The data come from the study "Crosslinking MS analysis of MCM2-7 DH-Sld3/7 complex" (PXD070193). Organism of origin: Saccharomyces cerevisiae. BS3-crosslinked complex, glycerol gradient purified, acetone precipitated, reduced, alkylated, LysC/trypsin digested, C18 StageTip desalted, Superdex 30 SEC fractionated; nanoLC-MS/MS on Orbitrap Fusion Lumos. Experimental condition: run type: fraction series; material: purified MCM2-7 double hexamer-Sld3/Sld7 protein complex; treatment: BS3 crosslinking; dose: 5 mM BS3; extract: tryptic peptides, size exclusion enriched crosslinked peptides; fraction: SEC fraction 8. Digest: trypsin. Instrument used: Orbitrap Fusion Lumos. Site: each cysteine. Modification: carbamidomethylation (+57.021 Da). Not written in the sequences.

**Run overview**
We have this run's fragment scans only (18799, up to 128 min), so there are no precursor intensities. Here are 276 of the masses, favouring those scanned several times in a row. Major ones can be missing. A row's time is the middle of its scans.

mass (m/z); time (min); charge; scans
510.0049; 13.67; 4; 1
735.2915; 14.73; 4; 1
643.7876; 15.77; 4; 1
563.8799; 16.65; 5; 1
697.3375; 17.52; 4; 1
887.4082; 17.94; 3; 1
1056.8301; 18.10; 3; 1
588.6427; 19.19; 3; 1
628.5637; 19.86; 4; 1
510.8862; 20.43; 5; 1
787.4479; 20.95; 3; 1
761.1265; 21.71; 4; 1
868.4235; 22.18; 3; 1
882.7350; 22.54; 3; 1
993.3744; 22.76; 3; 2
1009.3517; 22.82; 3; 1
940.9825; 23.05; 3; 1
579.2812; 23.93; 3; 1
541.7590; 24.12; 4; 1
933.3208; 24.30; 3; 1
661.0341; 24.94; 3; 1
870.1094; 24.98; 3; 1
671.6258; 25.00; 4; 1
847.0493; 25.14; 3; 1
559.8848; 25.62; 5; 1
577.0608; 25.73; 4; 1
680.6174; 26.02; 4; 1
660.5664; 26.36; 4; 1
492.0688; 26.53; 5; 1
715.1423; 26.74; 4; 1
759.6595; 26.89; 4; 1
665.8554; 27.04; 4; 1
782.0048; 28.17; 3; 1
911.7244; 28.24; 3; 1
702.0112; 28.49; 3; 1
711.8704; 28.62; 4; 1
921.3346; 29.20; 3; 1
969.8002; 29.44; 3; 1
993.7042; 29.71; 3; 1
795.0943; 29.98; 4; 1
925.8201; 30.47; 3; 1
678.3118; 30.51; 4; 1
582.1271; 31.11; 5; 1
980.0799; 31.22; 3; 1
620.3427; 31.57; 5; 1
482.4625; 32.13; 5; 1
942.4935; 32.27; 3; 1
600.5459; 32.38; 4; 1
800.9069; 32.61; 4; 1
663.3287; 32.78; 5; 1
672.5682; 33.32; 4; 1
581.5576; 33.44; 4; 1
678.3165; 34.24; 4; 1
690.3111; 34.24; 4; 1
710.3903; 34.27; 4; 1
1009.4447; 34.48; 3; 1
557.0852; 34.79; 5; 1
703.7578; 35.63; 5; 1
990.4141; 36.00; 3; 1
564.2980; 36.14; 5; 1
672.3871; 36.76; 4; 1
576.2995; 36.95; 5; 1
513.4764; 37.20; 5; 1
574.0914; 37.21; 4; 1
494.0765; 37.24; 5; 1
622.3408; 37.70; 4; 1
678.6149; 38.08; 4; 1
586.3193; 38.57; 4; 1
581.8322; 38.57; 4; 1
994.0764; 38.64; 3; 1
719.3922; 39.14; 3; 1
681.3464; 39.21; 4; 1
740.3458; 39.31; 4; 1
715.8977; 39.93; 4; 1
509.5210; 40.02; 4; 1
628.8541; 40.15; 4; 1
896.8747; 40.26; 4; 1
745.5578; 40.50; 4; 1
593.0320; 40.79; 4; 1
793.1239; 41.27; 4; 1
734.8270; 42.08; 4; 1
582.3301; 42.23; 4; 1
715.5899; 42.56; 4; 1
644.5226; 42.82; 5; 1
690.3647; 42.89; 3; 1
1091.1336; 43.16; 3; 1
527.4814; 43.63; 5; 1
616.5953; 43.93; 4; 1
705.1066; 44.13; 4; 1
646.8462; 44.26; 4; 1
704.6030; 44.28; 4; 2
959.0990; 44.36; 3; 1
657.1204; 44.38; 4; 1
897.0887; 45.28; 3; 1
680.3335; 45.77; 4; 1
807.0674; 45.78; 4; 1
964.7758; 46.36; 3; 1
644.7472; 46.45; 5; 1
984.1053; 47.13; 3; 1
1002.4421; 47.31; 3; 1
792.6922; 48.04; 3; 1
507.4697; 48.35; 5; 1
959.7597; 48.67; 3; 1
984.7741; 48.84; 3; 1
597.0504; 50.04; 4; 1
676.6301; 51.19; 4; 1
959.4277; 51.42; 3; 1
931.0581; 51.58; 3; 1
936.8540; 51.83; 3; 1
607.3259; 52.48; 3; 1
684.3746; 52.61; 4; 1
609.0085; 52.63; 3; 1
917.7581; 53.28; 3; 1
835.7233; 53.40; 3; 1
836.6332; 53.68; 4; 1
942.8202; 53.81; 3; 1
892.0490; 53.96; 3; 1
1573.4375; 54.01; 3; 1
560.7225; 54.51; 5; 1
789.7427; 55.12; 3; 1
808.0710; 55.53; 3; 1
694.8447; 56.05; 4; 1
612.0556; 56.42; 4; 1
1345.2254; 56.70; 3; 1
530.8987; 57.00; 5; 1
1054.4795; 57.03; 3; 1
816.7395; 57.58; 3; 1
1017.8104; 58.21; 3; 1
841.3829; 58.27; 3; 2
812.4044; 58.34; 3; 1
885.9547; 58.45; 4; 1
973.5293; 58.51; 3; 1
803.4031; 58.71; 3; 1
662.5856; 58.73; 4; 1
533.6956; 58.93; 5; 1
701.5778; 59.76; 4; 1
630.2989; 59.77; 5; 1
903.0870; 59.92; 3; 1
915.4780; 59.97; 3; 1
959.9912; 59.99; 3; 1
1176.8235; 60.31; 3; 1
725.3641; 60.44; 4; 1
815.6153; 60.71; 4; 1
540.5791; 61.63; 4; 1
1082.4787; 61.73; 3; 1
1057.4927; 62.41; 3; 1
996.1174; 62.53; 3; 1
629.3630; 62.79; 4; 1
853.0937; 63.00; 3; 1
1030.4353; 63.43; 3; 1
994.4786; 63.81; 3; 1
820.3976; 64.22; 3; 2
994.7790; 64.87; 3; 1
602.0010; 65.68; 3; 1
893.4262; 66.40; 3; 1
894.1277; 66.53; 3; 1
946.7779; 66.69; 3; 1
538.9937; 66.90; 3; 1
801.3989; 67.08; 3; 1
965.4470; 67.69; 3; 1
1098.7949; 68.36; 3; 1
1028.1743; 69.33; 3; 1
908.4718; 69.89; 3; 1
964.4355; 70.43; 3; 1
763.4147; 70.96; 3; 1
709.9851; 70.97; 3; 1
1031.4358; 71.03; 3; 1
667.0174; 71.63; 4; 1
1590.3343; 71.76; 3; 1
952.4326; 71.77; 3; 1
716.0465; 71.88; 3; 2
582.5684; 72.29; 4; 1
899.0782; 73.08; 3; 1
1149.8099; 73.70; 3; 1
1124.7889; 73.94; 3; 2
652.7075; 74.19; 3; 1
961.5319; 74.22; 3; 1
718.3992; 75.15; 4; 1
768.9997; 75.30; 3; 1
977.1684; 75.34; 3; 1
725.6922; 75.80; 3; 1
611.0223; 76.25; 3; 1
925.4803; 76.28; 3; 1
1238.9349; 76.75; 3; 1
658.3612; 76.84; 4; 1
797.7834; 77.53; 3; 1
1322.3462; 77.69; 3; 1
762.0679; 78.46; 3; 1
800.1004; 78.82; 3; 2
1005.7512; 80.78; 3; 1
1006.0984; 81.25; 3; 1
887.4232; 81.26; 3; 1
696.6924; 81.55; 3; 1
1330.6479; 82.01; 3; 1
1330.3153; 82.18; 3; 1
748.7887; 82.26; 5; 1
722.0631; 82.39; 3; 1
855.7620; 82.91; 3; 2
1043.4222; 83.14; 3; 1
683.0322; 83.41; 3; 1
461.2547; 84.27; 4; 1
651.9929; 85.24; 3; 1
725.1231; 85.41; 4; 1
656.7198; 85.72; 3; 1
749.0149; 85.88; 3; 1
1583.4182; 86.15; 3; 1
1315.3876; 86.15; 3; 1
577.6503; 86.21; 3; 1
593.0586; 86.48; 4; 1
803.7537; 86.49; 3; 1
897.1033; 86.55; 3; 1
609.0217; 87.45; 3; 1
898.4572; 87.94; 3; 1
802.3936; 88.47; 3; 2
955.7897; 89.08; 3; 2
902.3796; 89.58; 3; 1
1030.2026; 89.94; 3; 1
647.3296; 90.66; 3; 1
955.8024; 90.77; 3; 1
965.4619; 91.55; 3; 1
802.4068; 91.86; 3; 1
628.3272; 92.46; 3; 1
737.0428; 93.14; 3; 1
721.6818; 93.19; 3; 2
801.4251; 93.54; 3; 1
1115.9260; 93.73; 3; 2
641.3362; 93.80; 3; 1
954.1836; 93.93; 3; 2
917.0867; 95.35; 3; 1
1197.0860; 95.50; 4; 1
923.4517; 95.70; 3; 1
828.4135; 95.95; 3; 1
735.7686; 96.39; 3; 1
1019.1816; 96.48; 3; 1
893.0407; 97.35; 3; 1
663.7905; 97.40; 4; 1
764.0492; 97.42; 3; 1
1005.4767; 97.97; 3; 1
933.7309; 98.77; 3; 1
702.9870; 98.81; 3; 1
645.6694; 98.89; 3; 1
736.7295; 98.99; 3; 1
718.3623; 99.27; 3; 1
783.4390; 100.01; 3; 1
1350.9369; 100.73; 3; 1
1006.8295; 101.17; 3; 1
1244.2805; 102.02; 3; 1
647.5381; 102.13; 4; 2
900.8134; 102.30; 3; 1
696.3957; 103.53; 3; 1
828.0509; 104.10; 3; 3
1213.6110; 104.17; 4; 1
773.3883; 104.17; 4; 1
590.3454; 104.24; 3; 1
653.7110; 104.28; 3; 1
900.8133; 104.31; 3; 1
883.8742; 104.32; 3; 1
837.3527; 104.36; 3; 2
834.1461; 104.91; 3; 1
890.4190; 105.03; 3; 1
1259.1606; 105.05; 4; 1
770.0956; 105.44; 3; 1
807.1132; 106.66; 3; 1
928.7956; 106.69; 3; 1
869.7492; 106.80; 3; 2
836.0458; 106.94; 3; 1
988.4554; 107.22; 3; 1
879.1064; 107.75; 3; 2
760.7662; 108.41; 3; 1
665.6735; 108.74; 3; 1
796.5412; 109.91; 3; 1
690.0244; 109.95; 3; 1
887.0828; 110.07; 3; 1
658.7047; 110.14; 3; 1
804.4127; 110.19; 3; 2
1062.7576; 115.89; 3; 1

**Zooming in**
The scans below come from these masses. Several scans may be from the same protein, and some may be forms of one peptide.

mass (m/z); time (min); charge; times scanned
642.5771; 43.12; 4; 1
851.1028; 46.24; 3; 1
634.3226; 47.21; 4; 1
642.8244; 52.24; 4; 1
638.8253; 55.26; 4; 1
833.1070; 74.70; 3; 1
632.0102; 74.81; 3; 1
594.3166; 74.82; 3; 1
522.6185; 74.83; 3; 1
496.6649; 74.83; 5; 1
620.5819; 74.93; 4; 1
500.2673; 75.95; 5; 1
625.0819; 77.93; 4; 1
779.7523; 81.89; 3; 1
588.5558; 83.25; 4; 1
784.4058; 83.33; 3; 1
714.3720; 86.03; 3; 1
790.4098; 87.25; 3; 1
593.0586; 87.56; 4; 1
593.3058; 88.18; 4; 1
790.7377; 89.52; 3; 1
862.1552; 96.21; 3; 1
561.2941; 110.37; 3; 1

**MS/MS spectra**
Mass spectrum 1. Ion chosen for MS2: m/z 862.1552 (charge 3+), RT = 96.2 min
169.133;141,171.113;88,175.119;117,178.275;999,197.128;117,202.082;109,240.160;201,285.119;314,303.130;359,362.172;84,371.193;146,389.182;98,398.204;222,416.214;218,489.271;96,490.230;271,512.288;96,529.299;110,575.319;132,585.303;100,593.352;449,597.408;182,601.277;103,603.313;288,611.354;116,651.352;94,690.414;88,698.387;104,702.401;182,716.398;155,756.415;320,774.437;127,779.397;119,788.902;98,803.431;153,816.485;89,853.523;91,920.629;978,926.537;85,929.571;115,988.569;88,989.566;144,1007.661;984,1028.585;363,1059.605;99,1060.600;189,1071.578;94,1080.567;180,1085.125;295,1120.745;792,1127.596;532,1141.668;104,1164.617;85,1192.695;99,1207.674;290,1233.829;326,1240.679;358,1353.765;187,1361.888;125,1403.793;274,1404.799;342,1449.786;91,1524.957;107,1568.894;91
Candidate sequences:
- NSNTLIGFK[Acetyl]TLILGNTVYPLHAR - more likely than not, 75%
- NSTNLIGFK[Acetyl]TLILGNTVYPLHAR - less likely, 5%
- none of these - less likely, 20%
These differ by one swap of neighbours.
Protein: DNA replication licensing factor MCM3 (MCM3, P24279), if the peptide is right
Peak identities, taking the likeliest candidate: 175.119 y1, 202.082 b2, 593.352 y5, 756.415 y6, 1127.596 y10, 1240.679 y11, 1353.765 y12

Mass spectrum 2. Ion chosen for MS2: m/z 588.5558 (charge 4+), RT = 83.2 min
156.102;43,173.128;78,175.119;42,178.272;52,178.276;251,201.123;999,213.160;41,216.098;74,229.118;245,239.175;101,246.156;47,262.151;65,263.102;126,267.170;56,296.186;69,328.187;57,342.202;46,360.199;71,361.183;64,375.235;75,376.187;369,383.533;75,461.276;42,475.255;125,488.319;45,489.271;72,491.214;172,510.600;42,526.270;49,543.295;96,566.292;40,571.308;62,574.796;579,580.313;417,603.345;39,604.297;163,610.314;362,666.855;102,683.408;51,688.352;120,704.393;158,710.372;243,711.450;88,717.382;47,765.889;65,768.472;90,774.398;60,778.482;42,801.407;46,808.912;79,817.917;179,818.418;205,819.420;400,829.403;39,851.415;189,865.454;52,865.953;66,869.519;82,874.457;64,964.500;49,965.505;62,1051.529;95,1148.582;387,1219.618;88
Candidate sequences:
- DIFDILSQSLAPSIYGHD[Dehydrated]HIK - more likely than not, 80%
- none of these - less likely, 20%
Protein: DNA replication licensing factor MCM3 (MCM3, P24279), if the peptide is right
Peak identities: 201.123 a2, 216.098 internal SQ, 229.118 b2, 263.102 internal FD, 342.202 internal DIL, 376.187 b3, 383.533 y10³⁺, 489.271 internal IFDI, 491.214 b4, 526.270 y9²⁺, 574.796 y10²⁺, 604.297 b5, 610.314 y11²⁺, 666.855 y12²⁺, 688.352 y6, 710.372 y13²⁺, 717.382 b6, 765.889 y14-NH3²⁺, 774.398 y14²⁺, 808.912 y15-H2O²⁺, 817.917 y15²⁺, 818.418 y15²⁺ iso1, 851.415 y7, 865.454 y16-H2O²⁺, 865.953 y16-NH3²⁺, 874.457 y16²⁺, 964.500 y8, 1051.529 y9, 1148.582 y10, 1219.618 y11

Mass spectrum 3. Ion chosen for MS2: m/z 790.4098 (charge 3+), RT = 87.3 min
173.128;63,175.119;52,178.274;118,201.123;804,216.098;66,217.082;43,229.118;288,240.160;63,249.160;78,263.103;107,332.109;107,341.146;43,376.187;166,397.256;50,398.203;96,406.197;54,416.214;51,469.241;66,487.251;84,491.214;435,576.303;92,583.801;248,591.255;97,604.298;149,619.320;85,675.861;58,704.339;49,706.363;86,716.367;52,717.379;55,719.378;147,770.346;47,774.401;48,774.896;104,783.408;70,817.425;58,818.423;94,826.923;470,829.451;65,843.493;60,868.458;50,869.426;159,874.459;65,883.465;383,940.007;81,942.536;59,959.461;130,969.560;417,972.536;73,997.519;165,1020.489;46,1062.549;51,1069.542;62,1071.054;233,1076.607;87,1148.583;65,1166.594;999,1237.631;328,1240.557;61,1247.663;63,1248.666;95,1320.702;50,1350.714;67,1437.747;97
Candidate sequences:
- DIFDILSQSLAPSIYGHDHIK - almost certain, 99%
Protein: DNA replication licensing factor MCM3 (MCM3, P24279)
Peak identities: 201.123 a2, 216.098 internal SQ, 229.118 b2, 263.103 internal FD, 376.187 b3, 397.256 y3, 416.214 internal LSQS, 491.214 b4, 576.303 a5, 583.801 y10²⁺, 604.298 b5, 619.320 y11²⁺, 675.861 y12²⁺, 706.363 y6, 717.379 b6, 719.378 y13²⁺, 774.401 y14-H2O²⁺, 774.896 y14-NH3²⁺, 783.408 y14²⁺, 826.923 y15²⁺, 869.426 y7, 874.459 y16-H2O²⁺, 883.465 y16²⁺, 940.007 y17²⁺, 997.519 y18²⁺, 1062.549 y19-NH3²⁺, 1069.542 y9, 1071.054 y19²⁺, 1148.583 y10-H2O, 1166.594 y10, 1237.631 y11, 1350.714 y12, 1437.747 y13

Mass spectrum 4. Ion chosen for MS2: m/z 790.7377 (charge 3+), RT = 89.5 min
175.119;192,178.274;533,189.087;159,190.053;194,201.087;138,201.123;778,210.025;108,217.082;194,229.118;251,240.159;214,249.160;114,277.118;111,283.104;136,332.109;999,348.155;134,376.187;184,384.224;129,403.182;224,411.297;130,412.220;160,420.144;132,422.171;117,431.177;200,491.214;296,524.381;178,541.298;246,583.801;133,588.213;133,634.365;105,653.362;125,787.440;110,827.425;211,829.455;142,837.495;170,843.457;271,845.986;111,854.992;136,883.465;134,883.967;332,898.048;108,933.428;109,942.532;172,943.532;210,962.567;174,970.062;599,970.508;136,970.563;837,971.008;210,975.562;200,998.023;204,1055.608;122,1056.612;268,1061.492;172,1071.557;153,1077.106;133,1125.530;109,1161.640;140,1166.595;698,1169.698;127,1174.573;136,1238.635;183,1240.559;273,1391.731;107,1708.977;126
Relative to scan 3, this peptide measures about 0.98 Da heavier. Recurring here: that scan's b2, b3, b4, y10 and y10²⁺. Moved by the same mass, divided by the ion's charge: scan 3's y18²⁺ to 998.023, y19²⁺ to 1071.557.
Candidate sequences:
- DIFDILSQ[Deamidated]SLAPSIYGHDHIK - more likely than not, 70%
- none of these - less likely, 30%
Protein: DNA replication licensing factor MCM3 (MCM3, P24279), if the peptide is right
Peak identities: 201.123 a2, 229.118 b2, 376.187 b3, 491.214 b4, 583.801 y10²⁺, 998.023 y18²⁺, 1071.557 y19²⁺, 1166.595 y10

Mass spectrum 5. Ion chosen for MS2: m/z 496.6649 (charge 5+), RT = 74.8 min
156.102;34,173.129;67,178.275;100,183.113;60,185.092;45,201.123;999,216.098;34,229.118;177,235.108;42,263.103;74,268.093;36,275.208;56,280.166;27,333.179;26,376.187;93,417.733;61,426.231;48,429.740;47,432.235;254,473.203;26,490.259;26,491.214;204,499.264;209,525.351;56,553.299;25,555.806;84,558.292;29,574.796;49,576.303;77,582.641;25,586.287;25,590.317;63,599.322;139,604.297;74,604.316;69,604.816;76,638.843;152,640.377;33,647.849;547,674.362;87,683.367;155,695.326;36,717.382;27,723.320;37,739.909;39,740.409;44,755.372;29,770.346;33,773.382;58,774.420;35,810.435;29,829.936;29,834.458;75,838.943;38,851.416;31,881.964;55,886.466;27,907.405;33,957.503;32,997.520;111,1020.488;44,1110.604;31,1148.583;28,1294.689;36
Relative to scan 3, this peptide measures about 110.08 Da heavier. Recurring here: scan 3's b2, b3, b4, b5 and b6. Shifted by that mass, divided by the ion's charge: scan 3's y13²⁺ to 774.420 (y14²⁺ here), y15²⁺ to 881.964 (y16²⁺ here).
Candidate sequences:
- DIFDILSQS[Dehydrated]LAPSIYGHDHIKK - more likely than not, 80%
- DIFDILS[Dehydrated]QSLAPSIYGHDHIKK - less likely, 5%
Positional isomers that this scan does not fully resolve.
Protein: DNA replication licensing factor MCM3 (MCM3, P24279)
Peak identities, taking the likeliest candidate: 183.113 internal S[Dehydrated]L, 185.092 internal PS, 201.123 a2, 216.098 internal SQ, 229.118 b2, 235.108 internal FD-CO, 263.103 internal FD, 275.208 y2, 333.179 y8³⁺, 376.187 b3, 417.733 y7²⁺, 432.235 y11³⁺, 473.203 b4-H2O, 490.259 y8-H2O²⁺, 491.214 b4, 499.264 y8²⁺, 525.351 y4, 555.806 y9²⁺, 576.303 a5, 586.287 b5-H2O, 590.317 y10-H2O²⁺, 599.322 y10²⁺, 604.297 b5, 638.843 y11-H2O²⁺, 640.377 y5, 647.849 y11²⁺, 674.362 y12-H2O²⁺, 683.367 y12²⁺, 717.382 b6, 739.909 y13²⁺, 740.409 y13²⁺ iso1, 774.420 y14²⁺, 829.936 y15-NH3²⁺, 834.458 y7, 881.964 y16²⁺, 997.520 y8, 1110.604 y9, 1294.689 y11

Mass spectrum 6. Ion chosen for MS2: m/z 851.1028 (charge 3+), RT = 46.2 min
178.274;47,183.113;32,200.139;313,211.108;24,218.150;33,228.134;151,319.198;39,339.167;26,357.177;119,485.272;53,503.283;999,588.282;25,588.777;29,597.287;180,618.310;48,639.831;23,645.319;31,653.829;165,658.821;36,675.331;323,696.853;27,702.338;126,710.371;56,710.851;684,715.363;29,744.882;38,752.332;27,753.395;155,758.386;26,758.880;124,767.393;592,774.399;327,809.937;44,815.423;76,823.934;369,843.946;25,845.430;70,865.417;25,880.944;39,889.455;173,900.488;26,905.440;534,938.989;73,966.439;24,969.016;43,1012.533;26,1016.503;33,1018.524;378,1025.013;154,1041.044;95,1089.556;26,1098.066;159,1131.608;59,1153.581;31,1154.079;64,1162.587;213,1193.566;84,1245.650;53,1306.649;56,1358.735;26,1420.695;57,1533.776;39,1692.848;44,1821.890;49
Candidate sequences:
- NLENGSHLRGDINILMVGDPSTAK - almost certain, 99%
Protein: DNA replication licensing factor MCM3 (MCM3, P24279)
Peak identities: 200.139 a2, 211.108 b2-NH3, 218.150 y2, 228.134 b2, 319.198 y3, 339.167 b3-H2O, 357.177 b3, 485.272 y5-H2O, 503.283 y5, 588.282 b11-H2O²⁺, 588.777 b11-NH3²⁺, 597.287 b11²⁺, 618.310 y6, 645.319 b12-NH3²⁺, 653.829 b12²⁺, 675.331 y7, 702.338 b13-NH3²⁺, 710.851 b13²⁺, 752.332 b7, 758.386 b14-H2O²⁺, 758.880 b14-NH3²⁺, 767.393 b14²⁺, 774.399 y8, 815.423 b15-NH3²⁺, 823.934 b15²⁺, 843.946 y16²⁺, 845.430 precursor-NH3³⁺, 865.417 b8, 880.944 b16-NH3²⁺, 889.455 b16²⁺, 900.488 y17²⁺, 905.440 y9, 938.989 b17²⁺, 969.016 y18²⁺, 1012.533 y19²⁺, 1016.503 b19-NH3²⁺, 1018.524 y10, 1025.013 b19²⁺, 1041.044 y20²⁺, 1089.556 y21-NH3²⁺, 1098.066 y21²⁺, 1131.608 y11, 1153.581 y22-H2O²⁺, 1154.079 y22-NH3²⁺, 1162.587 y22²⁺, 1193.566 b11, 1245.650 y12, 1306.649 b12, 1358.735 y13, 1420.695 b13, 1533.776 b14

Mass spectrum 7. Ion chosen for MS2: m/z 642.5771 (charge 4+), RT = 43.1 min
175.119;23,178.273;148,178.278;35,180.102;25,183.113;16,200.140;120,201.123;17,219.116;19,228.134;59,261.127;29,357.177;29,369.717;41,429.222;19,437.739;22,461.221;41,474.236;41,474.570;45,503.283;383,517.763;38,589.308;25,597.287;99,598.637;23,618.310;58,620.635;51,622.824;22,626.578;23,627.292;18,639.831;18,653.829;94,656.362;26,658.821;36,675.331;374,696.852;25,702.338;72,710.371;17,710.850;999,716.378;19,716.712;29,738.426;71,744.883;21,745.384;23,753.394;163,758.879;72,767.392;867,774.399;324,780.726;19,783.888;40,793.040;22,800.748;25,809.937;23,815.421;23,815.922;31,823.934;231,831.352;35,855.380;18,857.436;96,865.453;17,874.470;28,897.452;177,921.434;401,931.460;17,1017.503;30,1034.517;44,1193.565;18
Compared with scan 6, the neutral mass is about 15.99 Da heavier. Shared peaks include scan 6's b12²⁺, b13²⁺, b14²⁺, b15²⁺, y5, y6, y7 and y8. Shifted by that mass, divided by the ion's charge: scan 6's b16²⁺ to 897.452, y9 to 921.434, y10 to 1034.517.
Candidate sequences:
- NLENGSHLRGDINILM[Oxidation]VGDPSTAK - almost certain, 99%
Protein: DNA replication licensing factor MCM3 (MCM3, P24279)
Peak identities: 200.140 a2, 201.123 y2-NH3, 228.134 b2, 261.127 internal LM[Oxidation], 357.177 b3, 429.222 y9-CH4SO²⁺, 461.221 y9²⁺, 474.236 b13³⁺, 474.570 b13³⁺ iso1, 503.283 y5, 517.763 y10²⁺, 597.287 b11²⁺, 598.637 b16³⁺, 618.310 y6, 626.578 precursor-CH4SO⁴⁺, 653.829 b12²⁺, 675.331 y7, 702.338 b13-NH3²⁺, 710.850 b13²⁺, 745.384 y14²⁺, 758.879 b14-NH3²⁺, 767.392 b14²⁺, 774.399 y8, 780.726 y22³⁺, 815.421 b15-NH3²⁺, 815.922 b15-NH3²⁺ iso1, 823.934 b15²⁺, 857.436 y9-CH4SO, 897.452 b16²⁺, 921.434 y9, 1034.517 y10, 1193.565 b11

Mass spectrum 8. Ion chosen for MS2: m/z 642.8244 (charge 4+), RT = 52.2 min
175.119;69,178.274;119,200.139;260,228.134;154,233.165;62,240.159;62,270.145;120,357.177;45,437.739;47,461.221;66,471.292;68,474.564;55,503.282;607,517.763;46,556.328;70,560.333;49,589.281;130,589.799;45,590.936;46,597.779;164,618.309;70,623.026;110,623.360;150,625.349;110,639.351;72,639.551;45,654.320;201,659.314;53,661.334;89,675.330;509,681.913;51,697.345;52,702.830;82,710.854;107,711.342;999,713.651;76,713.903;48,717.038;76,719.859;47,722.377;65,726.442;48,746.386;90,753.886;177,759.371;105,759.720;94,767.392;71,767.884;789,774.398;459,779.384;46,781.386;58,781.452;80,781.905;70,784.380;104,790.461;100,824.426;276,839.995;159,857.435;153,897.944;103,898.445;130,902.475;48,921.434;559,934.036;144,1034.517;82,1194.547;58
Against scan 7, this peptide measures about 0.99 Da heavier. Recurring here: that scan's y5, y6, y7, y8, y9, y9²⁺, y10 and y10²⁺. Moved by the same mass, divided by the ion's charge: that scan's b11 to 1194.547, b11²⁺ to 597.779, b12²⁺ to 654.320, b13²⁺ to 711.342, b13³⁺ to 474.564.
Candidate sequences:
- NLEN[Deamidated]GSHLRGDINILM[Oxidation]VGDPSTAK - highly likely, 85%
- none of these - less likely, 15%
Protein: DNA replication licensing factor MCM3 (MCM3, P24279)
Peak identities: 200.139 a2, 228.134 b2, 357.177 b3, 461.221 y9²⁺, 474.564 b13³⁺, 503.282 y5, 517.763 y10²⁺, 597.779 b11²⁺, 618.309 y6, 654.320 b12²⁺, 675.330 y7, 702.830 b13-NH3²⁺, 711.342 b13²⁺, 759.371 b14-NH3²⁺, 767.884 b14²⁺, 774.398 y8, 784.380 b22³⁺, 824.426 b15²⁺, 857.435 y9-CH4SO, 897.944 b16²⁺, 898.445 b16²⁺ iso1, 921.434 y9, 1034.517 y10, 1194.547 b11

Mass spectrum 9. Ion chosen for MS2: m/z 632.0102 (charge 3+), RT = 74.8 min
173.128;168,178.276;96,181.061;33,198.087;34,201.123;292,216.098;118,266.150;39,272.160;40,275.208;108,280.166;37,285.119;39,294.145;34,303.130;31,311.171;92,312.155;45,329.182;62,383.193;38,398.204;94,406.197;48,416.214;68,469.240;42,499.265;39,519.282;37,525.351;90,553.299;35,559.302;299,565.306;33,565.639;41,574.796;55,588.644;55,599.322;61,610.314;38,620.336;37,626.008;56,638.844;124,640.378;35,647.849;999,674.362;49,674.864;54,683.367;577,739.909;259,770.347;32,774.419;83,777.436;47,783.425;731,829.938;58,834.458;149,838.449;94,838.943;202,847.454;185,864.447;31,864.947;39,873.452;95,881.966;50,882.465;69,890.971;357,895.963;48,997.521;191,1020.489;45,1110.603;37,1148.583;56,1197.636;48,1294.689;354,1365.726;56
Candidate sequences:
- LSQSLAPSIYGHDHIKK - almost certain, 99%
Protein: DNA replication licensing factor MCM3 (MCM3, P24279)
Peak identities: 173.128 a2, 198.087 internal SQ-H2O, 201.123 b2, 216.098 internal SQ, 272.160 internal SLA, 275.208 y2, 285.119 internal SQS-H2O, 303.130 internal SQS, 311.171 b3-H2O, 312.155 b3-NH3, 329.182 b3, 398.204 b4-H2O, 416.214 b4, 499.265 y8²⁺, 525.351 y4, 565.306 y15³⁺, 565.639 y15³⁺ iso1, 599.322 y10²⁺, 626.008 precursor-H2O³⁺, 638.844 y11-H2O²⁺, 640.378 y5, 647.849 y11²⁺, 674.362 y12-H2O²⁺, 674.864 y12-H2O²⁺ iso1, 683.367 y12²⁺, 739.909 y13²⁺, 774.419 y14-H2O²⁺, 777.436 y6, 783.425 y14²⁺, 834.458 y7, 838.449 y15-H2O²⁺, 838.943 y15-NH3²⁺, 847.454 y15²⁺, 881.966 y16-H2O²⁺, 882.465 y16-NH3²⁺, 890.971 y16²⁺, 997.521 y8, 1110.603 y9, 1197.636 y10, 1294.689 y11, 1365.726 y12

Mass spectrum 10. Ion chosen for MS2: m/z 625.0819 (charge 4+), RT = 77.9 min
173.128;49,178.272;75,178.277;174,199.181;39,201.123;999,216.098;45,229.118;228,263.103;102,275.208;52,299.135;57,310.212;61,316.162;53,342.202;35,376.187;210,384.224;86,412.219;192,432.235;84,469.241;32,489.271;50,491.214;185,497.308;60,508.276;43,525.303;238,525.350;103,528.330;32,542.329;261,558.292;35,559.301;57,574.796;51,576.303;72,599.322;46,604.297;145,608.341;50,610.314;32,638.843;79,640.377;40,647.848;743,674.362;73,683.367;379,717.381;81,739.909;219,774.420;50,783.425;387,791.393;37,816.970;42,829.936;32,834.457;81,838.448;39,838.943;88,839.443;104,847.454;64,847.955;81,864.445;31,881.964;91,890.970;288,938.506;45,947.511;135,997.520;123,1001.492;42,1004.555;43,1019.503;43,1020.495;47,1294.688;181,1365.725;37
Relative to scan 3, the neutral mass is about 128.09 Da heavier. The peaks in common include scan 3's b2, b3, b4, b5 and b6. Shifted by that mass, divided by the ion's charge: that scan's y3 to 525.350 (y4 here), y6 to 834.457 (y7 here), y7 to 997.520 (y8 here), y10 to 1294.688 (y11 here), y10²⁺ to 647.848 (y11²⁺ here).
Candidate sequences:
- DIFDILSQSLAPSIYGHDHIKK - almost certain, 99%
Protein: DNA replication licensing factor MCM3 (MCM3, P24279)
Peak identities: 201.123 a2, 216.098 internal SQ, 229.118 b2, 263.103 internal FD, 275.208 y2, 342.202 internal DIL, 376.187 b3, 432.235 y11³⁺, 489.271 internal IFDI, 491.214 b4, 525.350 y4, 576.303 a5, 599.322 y10²⁺, 604.297 b5, 638.843 y11-H2O²⁺, 640.377 y5, 647.848 y11²⁺, 674.362 y12-H2O²⁺, 683.367 y12²⁺, 717.381 b6, 739.909 y13²⁺, 774.420 y14-H2O²⁺, 783.425 y14²⁺, 834.457 y7, 838.448 y15-H2O²⁺, 838.943 y15-NH3²⁺, 839.443 y15-NH3²⁺ iso1, 847.454 y15²⁺, 847.955 y15²⁺ iso1, 881.964 y16-H2O²⁺, 890.970 y16²⁺, 938.506 y17-H2O²⁺, 947.511 y17²⁺, 997.520 y8, 1001.492 b9-H2O, 1019.503 b9, 1294.688 y11, 1365.725 y12

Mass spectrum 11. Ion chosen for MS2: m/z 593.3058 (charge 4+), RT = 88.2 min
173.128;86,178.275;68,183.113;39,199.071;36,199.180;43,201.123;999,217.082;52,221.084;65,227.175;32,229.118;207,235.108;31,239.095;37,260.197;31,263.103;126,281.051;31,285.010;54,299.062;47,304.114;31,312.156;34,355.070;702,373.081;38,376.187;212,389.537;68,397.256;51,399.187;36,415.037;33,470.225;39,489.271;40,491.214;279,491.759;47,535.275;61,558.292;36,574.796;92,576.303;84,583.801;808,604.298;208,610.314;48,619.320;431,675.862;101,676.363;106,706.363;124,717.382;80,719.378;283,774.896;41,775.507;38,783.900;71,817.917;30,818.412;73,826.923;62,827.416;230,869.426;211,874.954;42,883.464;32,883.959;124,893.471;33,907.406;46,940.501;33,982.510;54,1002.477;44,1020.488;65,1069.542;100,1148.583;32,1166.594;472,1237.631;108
Relative to scan 3, the neutral mass is about 0.99 Da heavier. The peaks in common include that scan's y7, y9, y10, y10²⁺, y11, y11²⁺, y12²⁺ and y13²⁺. Moved by the same mass, divided by the ion's charge: scan 3's y14²⁺ to 783.900, y15²⁺ to 827.416, y16²⁺ to 883.959, y17²⁺ to 940.501.
Candidate sequences:
- DIFDILSQ[Deamidated]SLAPSIYGHDHIK - almost certain, 99%
Protein: DNA replication licensing factor MCM3 (MCM3, P24279)
Peak identities: 199.071 internal SQ[Deamidated]-H2O, 199.180 internal IL-CO, 201.123 a2, 217.082 internal SQ[Deamidated], 227.175 internal IL, 229.118 b2, 235.108 internal FD-CO, 260.197 y2, 263.103 internal FD, 304.114 internal SQ[Deamidated]S, 376.187 b3, 389.537 y10³⁺, 397.256 y3, 489.271 internal IFDI, 491.214 b4, 491.759 y8²⁺, 535.275 y9²⁺, 574.796 y10-H2O²⁺, 576.303 a5, 583.801 y10²⁺, 604.298 b5, 610.314 y11-H2O²⁺, 619.320 y11²⁺, 675.862 y12²⁺, 676.363 y12²⁺ iso1, 706.363 y6, 717.382 b6, 719.378 y13²⁺, 774.896 y14-H2O²⁺, 783.900 y14²⁺, 818.412 y15-H2O²⁺, 827.416 y15²⁺, 869.426 y7, 874.954 y16-H2O²⁺, 883.959 y16²⁺, 940.501 y17²⁺, 982.510 y8, 1002.477 b9-H2O, 1020.488 b9, 1069.542 y9, 1148.583 y10-H2O, 1166.594 y10, 1237.631 y11

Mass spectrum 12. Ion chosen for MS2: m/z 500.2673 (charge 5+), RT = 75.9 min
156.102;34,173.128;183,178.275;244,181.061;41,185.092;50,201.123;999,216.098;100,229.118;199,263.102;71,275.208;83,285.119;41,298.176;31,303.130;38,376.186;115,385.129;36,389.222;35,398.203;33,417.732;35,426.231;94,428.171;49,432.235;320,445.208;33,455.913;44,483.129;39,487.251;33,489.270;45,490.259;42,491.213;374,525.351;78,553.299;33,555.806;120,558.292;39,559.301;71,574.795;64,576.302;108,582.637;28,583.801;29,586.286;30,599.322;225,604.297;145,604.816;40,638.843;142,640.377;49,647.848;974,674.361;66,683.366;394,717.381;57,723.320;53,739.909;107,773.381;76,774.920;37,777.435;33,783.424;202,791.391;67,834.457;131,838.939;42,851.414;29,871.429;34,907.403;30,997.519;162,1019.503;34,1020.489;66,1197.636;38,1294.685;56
The same neutral mass as scan 10, at another charge, but 2 min earlier. Shared peaks include that scan's y8, y10²⁺, y11, y11²⁺, y11³⁺, y12²⁺, y13²⁺ and y14²⁺.
Candidate sequences:
- DIFDILSQSLAPSIYGHDHIKK - almost certain, 99%
Protein: DNA replication licensing factor MCM3 (MCM3, P24279)
Peak identities: 185.092 internal PS, 201.123 a2, 216.098 internal SQ, 229.118 b2, 263.102 internal FD, 275.208 y2, 285.119 internal SQS-H2O, 298.176 internal PSI, 303.130 internal SQS, 376.186 b3, 389.222 y6²⁺, 417.732 y7²⁺, 432.235 y11³⁺, 455.913 y12³⁺, 489.270 internal IFDI, 490.259 y8-H2O²⁺, 491.213 b4, 525.351 y4, 555.806 y9²⁺, 576.302 a5, 586.286 b5-H2O, 599.322 y10²⁺, 604.297 b5, 638.843 y11-H2O²⁺, 640.377 y5, 647.848 y11²⁺, 674.361 y12-H2O²⁺, 683.366 y12²⁺, 717.381 b6, 739.909 y13²⁺, 777.435 y6, 783.424 y14²⁺, 834.457 y7, 838.939 y15-NH3²⁺, 997.519 y8, 1019.503 b9, 1197.636 y10, 1294.685 y11

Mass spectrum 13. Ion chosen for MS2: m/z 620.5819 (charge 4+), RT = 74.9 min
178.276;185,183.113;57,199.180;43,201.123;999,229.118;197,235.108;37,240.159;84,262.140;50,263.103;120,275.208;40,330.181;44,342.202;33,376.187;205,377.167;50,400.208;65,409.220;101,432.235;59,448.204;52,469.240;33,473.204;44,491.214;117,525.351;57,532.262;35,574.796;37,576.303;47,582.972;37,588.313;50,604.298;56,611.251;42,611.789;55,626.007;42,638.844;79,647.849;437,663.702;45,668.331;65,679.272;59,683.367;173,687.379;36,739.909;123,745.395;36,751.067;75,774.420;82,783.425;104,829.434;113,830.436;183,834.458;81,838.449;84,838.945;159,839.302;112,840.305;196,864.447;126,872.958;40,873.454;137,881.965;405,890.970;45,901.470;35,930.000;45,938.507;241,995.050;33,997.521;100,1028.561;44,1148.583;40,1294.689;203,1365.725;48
Compared with scan 10, the neutral mass is about 18.00 Da lighter. The peaks in common include scan 10's y7, y8, y11, y11²⁺, y11³⁺, y12, y12²⁺ and y13²⁺. Shifted by that mass, divided by the ion's charge: that scan's y14²⁺ to 774.420, y15²⁺ to 838.449, y16²⁺ to 881.965, y17²⁺ to 938.507.
Candidate sequences:
- DIFDILSQS[Dehydrated]LAPSIYGHDHIKK - more likely than not, 80%
- DIFDILS[Dehydrated]QSLAPSIYGHDHIKK - less likely, 5%
Positional isomers that this scan does not fully resolve.
Protein: DNA replication licensing factor MCM3 (MCM3, P24279)
Peak identities, taking the likeliest candidate: 183.113 internal S[Dehydrated]L, 201.123 a2, 229.118 b2, 235.108 internal FD-CO, 263.103 internal FD, 275.208 y2, 342.202 internal DIL, 376.187 b3, 409.220 y7-NH3²⁺, 432.235 y11³⁺, 473.204 b4-H2O, 491.214 b4, 525.351 y4, 576.303 a5, 588.313 y16³⁺, 604.298 b5, 626.007 y17³⁺, 638.844 y11-H2O²⁺, 647.849 y11²⁺, 663.702 y18³⁺, 683.367 y12²⁺, 739.909 y13²⁺, 751.067 y20³⁺, 774.420 y14²⁺, 834.458 y7, 838.449 y15²⁺, 838.945 y15²⁺ iso1, 872.958 y16-H2O²⁺, 873.454 y16-NH3²⁺, 881.965 y16²⁺, 930.000 y17-NH3²⁺, 938.507 y17²⁺, 995.050 y18²⁺, 997.521 y8, 1294.689 y11, 1365.725 y12

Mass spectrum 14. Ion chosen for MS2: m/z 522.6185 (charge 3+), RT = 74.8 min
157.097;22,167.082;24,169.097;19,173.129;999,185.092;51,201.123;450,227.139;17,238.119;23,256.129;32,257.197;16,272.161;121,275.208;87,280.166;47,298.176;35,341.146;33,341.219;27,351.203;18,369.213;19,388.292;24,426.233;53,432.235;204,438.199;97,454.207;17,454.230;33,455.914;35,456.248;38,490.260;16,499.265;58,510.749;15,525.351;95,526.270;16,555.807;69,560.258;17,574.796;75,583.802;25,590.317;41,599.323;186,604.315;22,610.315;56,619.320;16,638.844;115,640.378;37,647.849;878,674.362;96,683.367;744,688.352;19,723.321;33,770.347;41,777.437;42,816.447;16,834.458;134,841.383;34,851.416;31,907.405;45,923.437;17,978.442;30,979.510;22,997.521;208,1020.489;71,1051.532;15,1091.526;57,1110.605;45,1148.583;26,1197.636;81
Compared with scan 9, this peptide measures about 328.18 Da lighter. Recurring here: that scan's y7, y8, y8²⁺, y9, y10, y10²⁺, y11²⁺ and y12²⁺. Moved by the same mass, divided by the ion's charge: that scan's y15³⁺ to 455.914 (y12³⁺ here).
Candidate sequences:
- SLAPSIYGHDHIKK - almost certain, 99%
Protein: DNA replication licensing factor MCM3 (MCM3, P24279)
Peak identities: 157.097 internal PS-CO, 167.082 internal PS-H2O, 169.097 internal AP, 173.129 a2, 185.092 internal PS, 201.123 b2, 238.119 internal APS-H2O, 256.129 internal APS, 257.197 y2-H2O, 272.161 b3, 275.208 y2, 280.166 internal PSI-H2O, 298.176 internal PSI, 341.219 a4, 351.203 b4-H2O, 369.213 b4, 388.292 y3, 432.235 y11³⁺, 455.914 y12³⁺, 456.248 b5, 490.260 y8-H2O²⁺, 499.265 y8²⁺, 525.351 y4, 555.807 y9²⁺, 590.317 y10-H2O²⁺, 599.323 y10²⁺, 638.844 y11-H2O²⁺, 640.378 y5, 647.849 y11²⁺, 674.362 y12-H2O²⁺, 683.367 y12²⁺, 777.437 y6, 816.447 y7-H2O, 834.458 y7, 979.510 y8-H2O, 997.521 y8, 1110.605 y9, 1197.636 y10

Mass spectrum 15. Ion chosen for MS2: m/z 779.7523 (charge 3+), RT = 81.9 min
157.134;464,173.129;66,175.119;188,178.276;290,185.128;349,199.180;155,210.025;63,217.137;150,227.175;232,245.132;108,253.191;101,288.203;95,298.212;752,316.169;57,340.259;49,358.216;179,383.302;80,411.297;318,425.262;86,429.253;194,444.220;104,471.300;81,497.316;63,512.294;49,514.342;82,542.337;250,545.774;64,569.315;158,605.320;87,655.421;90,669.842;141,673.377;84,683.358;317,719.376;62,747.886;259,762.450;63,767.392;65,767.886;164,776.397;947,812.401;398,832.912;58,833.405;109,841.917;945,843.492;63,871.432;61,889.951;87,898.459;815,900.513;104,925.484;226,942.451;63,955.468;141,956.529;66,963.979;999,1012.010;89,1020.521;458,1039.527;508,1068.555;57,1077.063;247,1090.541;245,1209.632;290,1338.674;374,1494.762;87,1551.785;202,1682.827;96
Candidate sequences:
- AILLMLMGGVEK[Acetyl]NLENGSHLR - highly likely, 90%
Protein: DNA replication licensing factor MCM3 (MCM3, P24279)
Peak identities: 157.134 a2, 175.119 y1, 185.128 b2, 199.180 internal IL-CO, 217.137 internal LM-CO, 227.175 internal IL, 245.132 internal LM, 288.203 y2, 298.212 b3, 340.259 internal ILL, 358.216 internal LLM, 383.302 a4, 411.297 b4, 425.262 y3, 471.300 internal ILLM, 512.294 y4, 514.342 a5, 542.337 b5, 569.315 y5, 605.320 y10²⁺, 655.421 b6, 669.842 y11²⁺, 683.358 y6, 719.376 y12²⁺, 747.886 y13²⁺, 767.392 y14-H2O²⁺, 767.886 y14-NH3²⁺, 776.397 y14²⁺, 812.401 y7, 832.912 y15-H2O²⁺, 833.405 y15-NH3²⁺, 841.917 y15²⁺, 889.951 y16-NH3²⁺, 898.459 y16²⁺, 925.484 y8, 955.468 y17-NH3²⁺, 963.979 y17²⁺, 1012.010 y18-NH3²⁺, 1020.521 y18²⁺, 1039.527 y9, 1068.555 y19-NH3²⁺, 1077.063 y19²⁺, 1209.632 y10, 1338.674 y11, 1494.762 y13, 1551.785 y14, 1682.827 y15

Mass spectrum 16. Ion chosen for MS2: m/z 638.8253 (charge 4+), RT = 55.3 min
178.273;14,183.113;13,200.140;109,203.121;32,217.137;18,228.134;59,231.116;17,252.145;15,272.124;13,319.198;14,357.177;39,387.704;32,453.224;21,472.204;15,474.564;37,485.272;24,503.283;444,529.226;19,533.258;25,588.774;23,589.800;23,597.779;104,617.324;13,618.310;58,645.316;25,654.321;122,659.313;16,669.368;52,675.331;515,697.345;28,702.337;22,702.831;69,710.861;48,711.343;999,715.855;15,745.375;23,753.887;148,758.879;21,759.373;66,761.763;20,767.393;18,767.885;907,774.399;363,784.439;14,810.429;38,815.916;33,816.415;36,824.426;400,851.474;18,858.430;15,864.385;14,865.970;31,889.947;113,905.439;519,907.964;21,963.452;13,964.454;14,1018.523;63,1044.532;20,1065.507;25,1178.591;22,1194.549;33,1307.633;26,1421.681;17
Relative to scan 6, this peptide measures about 0.99 Da heavier. The peaks in common include that scan's b3, y3, y5, y6, y7, y8, y9 and y10. Shifted by that mass, divided by the ion's charge: scan 6's b11 to 1194.549, b11²⁺ to 597.779, b12 to 1307.633, b12²⁺ to 654.321, b13 to 1421.681.
Candidate sequences:
- NLEN[Deamidated]GSHLRGDINILMVGDPSTAK - almost certain, 98%
Protein: DNA replication licensing factor MCM3 (MCM3, P24279)
Peak identities: 200.140 a2, 203.121 internal MV-CO, 228.134 b2, 231.116 internal MV, 252.145 y5²⁺, 272.124 internal VGD, 319.198 y3, 357.177 b3, 387.704 y8²⁺, 453.224 y9²⁺, 472.204 b4, 474.564 b13³⁺, 485.272 y5-H2O, 503.283 y5, 529.226 b5, 588.774 b11-H2O²⁺, 597.779 b11²⁺, 618.310 y6, 645.316 b12-H2O²⁺, 654.321 b12²⁺, 675.331 y7, 702.337 b13-H2O²⁺, 702.831 b13-NH3²⁺, 711.343 b13²⁺, 758.879 b14-H2O²⁺, 759.373 b14-NH3²⁺, 767.885 b14²⁺, 774.399 y8, 815.916 b15-NH3²⁺, 816.415 b15-NH3²⁺ iso1, 824.426 b15²⁺, 889.947 b16²⁺, 905.439 y9, 1018.523 y10, 1194.549 b11, 1307.633 b12, 1421.681 b13

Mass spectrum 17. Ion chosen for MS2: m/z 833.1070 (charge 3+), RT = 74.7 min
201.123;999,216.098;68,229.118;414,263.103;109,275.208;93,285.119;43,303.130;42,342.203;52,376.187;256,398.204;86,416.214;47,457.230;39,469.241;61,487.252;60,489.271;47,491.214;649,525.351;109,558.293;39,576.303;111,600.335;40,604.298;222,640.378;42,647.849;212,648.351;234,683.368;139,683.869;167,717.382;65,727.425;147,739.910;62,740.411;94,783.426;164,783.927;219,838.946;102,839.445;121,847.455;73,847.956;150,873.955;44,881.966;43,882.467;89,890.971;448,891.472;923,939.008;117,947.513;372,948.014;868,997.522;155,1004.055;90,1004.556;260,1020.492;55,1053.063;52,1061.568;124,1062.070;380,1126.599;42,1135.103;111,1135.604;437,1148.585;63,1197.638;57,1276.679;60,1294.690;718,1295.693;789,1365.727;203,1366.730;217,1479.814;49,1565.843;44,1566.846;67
The same neutral mass as scan 10, in a different charge state, but 3 min earlier. Recurring here: that scan's y11²⁺, y12, y12²⁺, y13²⁺, y14²⁺, y15²⁺, y16²⁺ and y17²⁺.
Candidate sequences:
- DIFDILSQSLAPSIYGHDHIKK - almost certain, 99%
Protein: DNA replication licensing factor MCM3 (MCM3, P24279)
Peak identities: 201.123 a2, 216.098 internal SQ, 229.118 b2, 263.103 internal FD, 275.208 y2, 285.119 internal SQS-H2O, 303.130 internal SQS, 342.203 internal DIL, 376.187 b3, 416.214 internal LSQS, 489.271 internal IFDI, 491.214 b4, 525.351 y4, 576.303 a5, 604.298 b5, 640.378 y5, 647.849 y11²⁺, 648.351 y11²⁺ iso1, 683.368 y12²⁺, 683.869 y12²⁺ iso1, 717.382 b6, 739.910 y13²⁺, 740.411 y13²⁺ iso1, 783.426 y14²⁺, 783.927 y14²⁺ iso1, 838.946 y15-NH3²⁺, 839.445 y15-NH3²⁺ iso1, 847.455 y15²⁺, 881.966 y16-H2O²⁺, 882.467 y16-H2O²⁺ iso1, 890.971 y16²⁺, 891.472 y16²⁺ iso1, 939.008 y17-NH3²⁺, 947.513 y17²⁺, 997.522 y8, 1004.055 y18²⁺, 1053.063 y19-NH3²⁺, 1061.568 y19²⁺, 1126.599 y20-NH3²⁺, 1135.103 y20²⁺, 1197.638 y10, 1276.679 y11-H2O, 1294.690 y11, 1295.693 y11 iso1, 1365.727 y12, 1366.730 y12 iso1, 1565.843 y14, 1566.846 y14 iso1

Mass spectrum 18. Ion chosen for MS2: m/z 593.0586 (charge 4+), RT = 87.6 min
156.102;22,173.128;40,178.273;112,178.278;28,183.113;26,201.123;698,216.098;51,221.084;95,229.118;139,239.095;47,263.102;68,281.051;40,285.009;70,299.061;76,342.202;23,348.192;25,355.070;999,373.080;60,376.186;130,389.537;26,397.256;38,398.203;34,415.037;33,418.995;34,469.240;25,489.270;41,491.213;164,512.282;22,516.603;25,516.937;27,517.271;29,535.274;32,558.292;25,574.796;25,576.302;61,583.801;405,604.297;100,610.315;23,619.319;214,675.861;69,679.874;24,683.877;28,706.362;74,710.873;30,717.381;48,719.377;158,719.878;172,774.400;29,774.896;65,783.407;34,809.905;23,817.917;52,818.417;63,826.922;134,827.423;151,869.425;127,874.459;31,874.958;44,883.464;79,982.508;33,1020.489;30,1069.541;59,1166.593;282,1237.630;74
Same neutral mass as scan 3, at another charge and at about the same time. Shared peaks include scan 3's y10²⁺, y11, y11²⁺, y12²⁺, y13²⁺, y14²⁺, y15²⁺ and y16²⁺.
Candidate sequences:
- DIFDILSQSLAPSIYGHDHIK - almost certain, 99%
Protein: DNA replication licensing factor MCM3 (MCM3, P24279)
Peak identities: 201.123 a2, 216.098 internal SQ, 229.118 b2, 263.102 internal FD, 342.202 internal DIL, 348.192 a3, 376.186 b3, 389.537 y10³⁺, 397.256 y3, 489.270 internal IFDI, 491.213 b4, 512.282 y4, 535.274 y9²⁺, 574.796 y10-H2O²⁺, 576.302 a5, 583.801 y10²⁺, 604.297 b5, 610.315 y11-H2O²⁺, 619.319 y11²⁺, 675.861 y12²⁺, 706.362 y6, 717.381 b6, 719.377 y13²⁺, 719.878 y13²⁺ iso1, 774.400 y14-H2O²⁺, 774.896 y14-NH3²⁺, 783.407 y14²⁺, 817.917 y15-H2O²⁺, 818.417 y15-H2O²⁺ iso1, 826.922 y15²⁺, 827.423 y15²⁺ iso1, 869.425 y7, 874.459 y16-H2O²⁺, 874.958 y16-NH3²⁺, 883.464 y16²⁺, 982.508 y8, 1069.541 y9, 1166.593 y10, 1237.630 y11

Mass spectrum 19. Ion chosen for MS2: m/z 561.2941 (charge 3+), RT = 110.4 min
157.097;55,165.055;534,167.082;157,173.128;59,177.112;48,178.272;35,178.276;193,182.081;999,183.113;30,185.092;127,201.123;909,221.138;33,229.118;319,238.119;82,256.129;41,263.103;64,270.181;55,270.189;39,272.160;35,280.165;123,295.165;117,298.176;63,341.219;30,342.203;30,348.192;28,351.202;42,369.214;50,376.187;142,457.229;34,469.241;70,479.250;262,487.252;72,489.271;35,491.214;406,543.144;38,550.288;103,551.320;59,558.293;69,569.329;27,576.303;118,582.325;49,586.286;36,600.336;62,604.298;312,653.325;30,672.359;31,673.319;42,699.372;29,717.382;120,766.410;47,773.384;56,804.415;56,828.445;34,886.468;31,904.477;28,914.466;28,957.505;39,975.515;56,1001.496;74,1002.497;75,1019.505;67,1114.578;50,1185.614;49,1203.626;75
Against scan 18, this peptide measures about 687.34 Da lighter. The peaks in common include scan 18's b2, b3, b4, b5 and b6. Moved by the same mass: that scan's y7 to 182.081 (y1 here), y8 to 295.165 (y2 here), y10 to 479.250 (y4 here), y11 to 550.288 (y5 here).
Candidate sequences:
- DIFDILSQSLAPSIY - almost certain, 99%
Protein: DNA replication licensing factor MCM3 (MCM3, P24279)
Peak identities: 157.097 internal PS-CO, 167.082 internal PS-H2O, 182.081 y1, 185.092 internal PS, 201.123 a2, 229.118 b2, 238.119 internal APS-H2O, 256.129 internal APS, 263.103 internal FD, 272.160 internal SLA, 280.165 internal PSI-H2O, 295.165 y2, 298.176 internal PSI, 342.203 internal DIL, 348.192 a3, 369.214 internal SLAP, 376.187 b3, 479.250 y4, 489.271 internal IFDI, 491.214 b4, 550.288 y5, 576.303 a5, 586.286 b5-H2O, 604.298 b5, 699.372 b6-H2O, 717.382 b6, 804.415 b7, 914.466 b8-H2O, 1001.496 b9-H2O, 1002.497 b9-H2O iso1, 1019.505 b9, 1114.578 b10-H2O, 1185.614 b11-H2O, 1203.626 b11

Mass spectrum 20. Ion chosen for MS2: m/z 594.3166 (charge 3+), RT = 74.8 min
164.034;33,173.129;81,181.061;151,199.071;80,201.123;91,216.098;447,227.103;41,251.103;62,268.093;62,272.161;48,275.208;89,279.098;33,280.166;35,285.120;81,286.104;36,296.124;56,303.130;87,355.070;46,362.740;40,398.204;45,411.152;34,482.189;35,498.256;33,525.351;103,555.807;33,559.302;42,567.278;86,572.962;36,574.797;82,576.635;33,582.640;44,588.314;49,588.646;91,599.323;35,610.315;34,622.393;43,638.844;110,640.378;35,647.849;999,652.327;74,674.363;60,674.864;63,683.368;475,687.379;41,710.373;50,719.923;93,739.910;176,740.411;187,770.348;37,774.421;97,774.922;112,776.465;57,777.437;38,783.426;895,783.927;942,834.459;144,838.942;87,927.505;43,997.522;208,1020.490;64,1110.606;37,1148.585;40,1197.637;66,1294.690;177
Against scan 9, this peptide measures about 113.08 Da lighter. The peaks in common include that scan's y9, y10, y10²⁺, y11, y11²⁺, y12²⁺, y13²⁺ and y14²⁺. Shifted by that mass: scan 9's b3 to 216.098 (b2 here), b4 to 303.130 (b3 here).
Candidate sequences:
- SQSLAPSIYGHDHIKK - almost certain, 99%
Protein: DNA replication licensing factor MCM3 (MCM3, P24279)
Peak identities: 173.129 internal SL-CO, 199.071 b2-NH3, 201.123 internal SL, 216.098 b2, 272.161 internal SLA, 275.208 y2, 285.120 b3-H2O, 286.104 b3-NH3, 303.130 b3, 398.204 b4-H2O, 525.351 y4, 555.807 y9²⁺, 567.278 b6-NH3, 588.314 precursor-H2O³⁺, 588.646 precursor-NH3³⁺, 599.323 y10²⁺, 638.844 y11-H2O²⁺, 640.378 y5, 647.849 y11²⁺, 674.363 y12-H2O²⁺, 674.864 y12-H2O²⁺ iso1, 683.368 y12²⁺, 739.910 y13²⁺, 740.411 y13²⁺ iso1, 774.421 y14-H2O²⁺, 774.922 y14-H2O²⁺ iso1, 777.437 y6, 783.426 y14²⁺, 783.927 y14²⁺ iso1, 834.459 y7, 838.942 y15-NH3²⁺, 997.522 y8, 1110.606 y9, 1197.637 y10, 1294.690 y11

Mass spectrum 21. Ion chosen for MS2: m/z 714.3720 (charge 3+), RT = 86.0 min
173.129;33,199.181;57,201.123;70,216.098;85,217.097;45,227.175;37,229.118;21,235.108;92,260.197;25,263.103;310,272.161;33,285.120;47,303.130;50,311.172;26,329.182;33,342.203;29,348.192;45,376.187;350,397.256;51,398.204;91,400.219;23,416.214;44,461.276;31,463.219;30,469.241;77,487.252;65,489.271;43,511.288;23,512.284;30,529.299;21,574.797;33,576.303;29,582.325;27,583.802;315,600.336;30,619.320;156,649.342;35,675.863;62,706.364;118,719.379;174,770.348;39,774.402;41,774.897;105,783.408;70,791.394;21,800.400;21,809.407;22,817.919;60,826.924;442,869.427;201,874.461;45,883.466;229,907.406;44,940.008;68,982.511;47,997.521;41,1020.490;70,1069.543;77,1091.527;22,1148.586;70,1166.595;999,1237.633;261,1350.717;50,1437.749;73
Compared with scan 18, this peptide measures about 228.11 Da lighter. Shared peaks include that scan's y10²⁺, y11, y11²⁺, y12²⁺, y13²⁺, y14²⁺, y15²⁺ and y16²⁺. Moved by the same mass: that scan's b4 to 263.103 (b2 here), b5 to 376.187 (b3 here), b6 to 489.271 (b4 here).
Candidate sequences:
- FDILSQSLAPSIYGHDHIK - almost certain, 99%
Protein: DNA replication licensing factor MCM3 (MCM3, P24279)
Peak identities: 173.129 internal LS-CO, 199.181 internal IL-CO, 201.123 internal LS, 216.098 internal SQ, 227.175 internal IL, 229.118 internal DI, 235.108 a2, 260.197 y2, 263.103 b2, 272.161 internal SLA, 285.120 internal SQS-H2O, 303.130 internal SQS, 311.172 internal LSQ-H2O, 329.182 internal LSQ, 342.203 internal DIL, 348.192 a3, 376.187 b3, 397.256 y3, 400.219 internal QSLA, 416.214 internal LSQS, 461.276 a4, 489.271 b4, 512.284 y4, 574.797 y10-H2O²⁺, 576.303 b5, 583.802 y10²⁺, 619.320 y11²⁺, 649.342 y5, 675.863 y12²⁺, 706.364 y6, 719.379 y13²⁺, 774.402 y14-H2O²⁺, 774.897 y14-NH3²⁺, 783.408 y14²⁺, 791.394 b7, 817.919 y15-H2O²⁺, 826.924 y15²⁺, 869.427 y7, 874.461 y16-H2O²⁺, 883.466 y16²⁺, 940.008 y17²⁺, 982.511 y8, 997.521 y18²⁺, 1069.543 y9, 1148.586 y10-H2O, 1166.595 y10, 1237.633 y11, 1350.717 y12, 1437.749 y13

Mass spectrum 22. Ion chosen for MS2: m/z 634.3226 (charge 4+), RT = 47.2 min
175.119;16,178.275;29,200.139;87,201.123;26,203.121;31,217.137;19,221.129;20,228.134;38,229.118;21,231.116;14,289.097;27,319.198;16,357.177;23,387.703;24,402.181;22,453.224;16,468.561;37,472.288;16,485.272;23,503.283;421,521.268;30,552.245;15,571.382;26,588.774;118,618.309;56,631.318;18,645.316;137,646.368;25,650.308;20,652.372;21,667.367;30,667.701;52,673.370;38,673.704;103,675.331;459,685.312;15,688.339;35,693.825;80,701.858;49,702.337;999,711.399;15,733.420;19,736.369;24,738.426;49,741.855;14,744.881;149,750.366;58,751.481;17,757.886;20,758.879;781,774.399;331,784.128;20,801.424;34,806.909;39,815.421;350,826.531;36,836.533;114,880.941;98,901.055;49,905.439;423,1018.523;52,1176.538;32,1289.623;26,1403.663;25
Compared with scan 6, this peptide measures about 17.03 Da lighter. Shared peaks include scan 6's b3, y3, y5, y6, y7, y8, y9 and y10. Moved by the same mass, divided by the ion's charge: that scan's b11 to 1176.538, b11²⁺ to 588.774, b12 to 1289.623, b12²⁺ to 645.316, b13 to 1403.663.
Candidate sequences:
- NLEN[Ammonia-loss]GSHLRGDINILMVGDPSTAK - more likely than not, 65%
- none of these - less likely, 35%
Protein: DNA replication licensing factor MCM3 (MCM3, P24279), if the peptide is right
Peak identities: 200.139 a2, 201.123 y2-NH3, 203.121 internal MV-CO, 228.134 b2, 229.118 internal DI, 231.116 internal MV, 319.198 y3, 357.177 b3, 387.703 y8²⁺, 453.224 y9²⁺, 468.561 b13³⁺, 485.272 y5-H2O, 503.283 y5, 588.774 b11²⁺, 618.309 y6, 645.316 b12²⁺, 675.331 y7, 693.825 b13-NH3²⁺, 702.337 b13²⁺, 750.366 b14-NH3²⁺, 758.879 b14²⁺, 774.399 y8, 806.909 b15-NH3²⁺, 815.421 b15²⁺, 880.941 b16²⁺, 905.439 y9, 1018.523 y10, 1176.538 b11, 1289.623 b12, 1403.663 b13

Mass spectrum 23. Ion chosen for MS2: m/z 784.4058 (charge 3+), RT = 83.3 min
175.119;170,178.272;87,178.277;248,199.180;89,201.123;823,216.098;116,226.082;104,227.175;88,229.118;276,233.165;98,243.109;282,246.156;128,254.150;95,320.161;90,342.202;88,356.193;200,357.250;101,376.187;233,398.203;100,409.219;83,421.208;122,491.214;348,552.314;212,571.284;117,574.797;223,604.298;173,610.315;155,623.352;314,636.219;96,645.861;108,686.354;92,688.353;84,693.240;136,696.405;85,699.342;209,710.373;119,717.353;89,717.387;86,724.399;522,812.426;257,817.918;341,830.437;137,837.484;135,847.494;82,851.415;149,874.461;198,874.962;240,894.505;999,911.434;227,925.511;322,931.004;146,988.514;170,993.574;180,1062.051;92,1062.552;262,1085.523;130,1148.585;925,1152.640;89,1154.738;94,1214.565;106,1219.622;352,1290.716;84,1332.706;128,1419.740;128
Against scan 18, this peptide measures about 18.01 Da lighter. Recurring here: that scan's b2, b3, b4, b5 and b6. Shifted by that mass, divided by the ion's charge: scan 18's y6 to 688.353, y7 to 851.415, y10 to 1148.585, y10²⁺ to 574.797, y11 to 1219.622.
Candidate sequences:
- DIFDILSQSLAPSIYGHD[Dehydrated]HIK - more likely than not, 80%
- none of these - less likely, 20%
Protein: DNA replication licensing factor MCM3 (MCM3, P24279), if the peptide is right
Peak identities: 199.180 internal IL-CO, 201.123 a2, 216.098 internal SQ, 227.175 internal IL, 229.118 b2, 342.202 internal DIL, 376.187 b3, 421.208 internal SIYG, 491.214 b4, 574.797 y10²⁺, 604.298 b5, 610.315 y11²⁺, 688.353 y6, 710.373 y13²⁺, 717.387 b6, 817.918 y15²⁺, 851.415 y7, 874.461 y16²⁺, 874.962 y16²⁺ iso1, 931.004 y17²⁺, 988.514 y18²⁺, 1062.051 y19²⁺, 1148.585 y10, 1219.622 y11, 1332.706 y12, 1419.740 y13

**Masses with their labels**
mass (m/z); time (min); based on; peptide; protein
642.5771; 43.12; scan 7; NLENGSHLRGDINILM[Oxidation]VGDPSTAK; MCM3
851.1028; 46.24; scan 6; NLENGSHLRGDINILMVGDPSTAK; MCM3
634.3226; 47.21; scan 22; NLEN[Ammonia-loss]GSHLRGDINILMVGDPSTAK (uncertain); MCM3, if the peptide is right
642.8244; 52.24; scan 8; NLEN[Deamidated]GSHLRGDINILM[Oxidation]VGDPSTAK; MCM3
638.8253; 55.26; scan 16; NLEN[Deamidated]GSHLRGDINILMVGDPSTAK; MCM3
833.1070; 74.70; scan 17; DIFDILSQSLAPSIYGHDHIKK; MCM3
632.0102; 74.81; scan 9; LSQSLAPSIYGHDHIKK; MCM3
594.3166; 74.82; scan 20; SQSLAPSIYGHDHIKK; MCM3
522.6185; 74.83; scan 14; SLAPSIYGHDHIKK; MCM3
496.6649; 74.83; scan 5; DIFDILSQS[Dehydrated]LAPSIYGHDHIKK (site uncertain); MCM3
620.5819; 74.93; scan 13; DIFDILSQS[Dehydrated]LAPSIYGHDHIKK (site uncertain); MCM3
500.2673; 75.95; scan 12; DIFDILSQSLAPSIYGHDHIKK; MCM3
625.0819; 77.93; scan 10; DIFDILSQSLAPSIYGHDHIKK; MCM3
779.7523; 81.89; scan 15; AILLMLMGGVEK[Acetyl]NLENGSHLR; MCM3
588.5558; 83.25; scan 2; DIFDILSQSLAPSIYGHD[Dehydrated]HIK (uncertain); MCM3, if the peptide is right
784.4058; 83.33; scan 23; DIFDILSQSLAPSIYGHD[Dehydrated]HIK (uncertain); MCM3, if the peptide is right
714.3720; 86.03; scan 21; FDILSQSLAPSIYGHDHIK; MCM3
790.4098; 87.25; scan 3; DIFDILSQSLAPSIYGHDHIK; MCM3
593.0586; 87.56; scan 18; DIFDILSQSLAPSIYGHDHIK; MCM3
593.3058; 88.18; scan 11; DIFDILSQ[Deamidated]SLAPSIYGHDHIK; MCM3
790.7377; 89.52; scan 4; DIFDILSQ[Deamidated]SLAPSIYGHDHIK (uncertain); MCM3, if the peptide is right
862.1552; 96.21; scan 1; NSNTLIGFK[Acetyl]TLILGNTVYPLHAR (uncertain); MCM3, if the peptide is right
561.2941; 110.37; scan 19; DIFDILSQSLAPSIY; MCM3

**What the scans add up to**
- Scans 3, 5, 6, 7, 8, 9, 10, 11, 12, 13, 14, 15, 16, 17, 18, 19, 20 and 21: 9 peptides of DNA replication licensing factor MCM3 (MCM3, P24279). These scans cover residues 358-415 of its 971 residues. Scans 1, 2, 4, 22 and 23 may belong here too.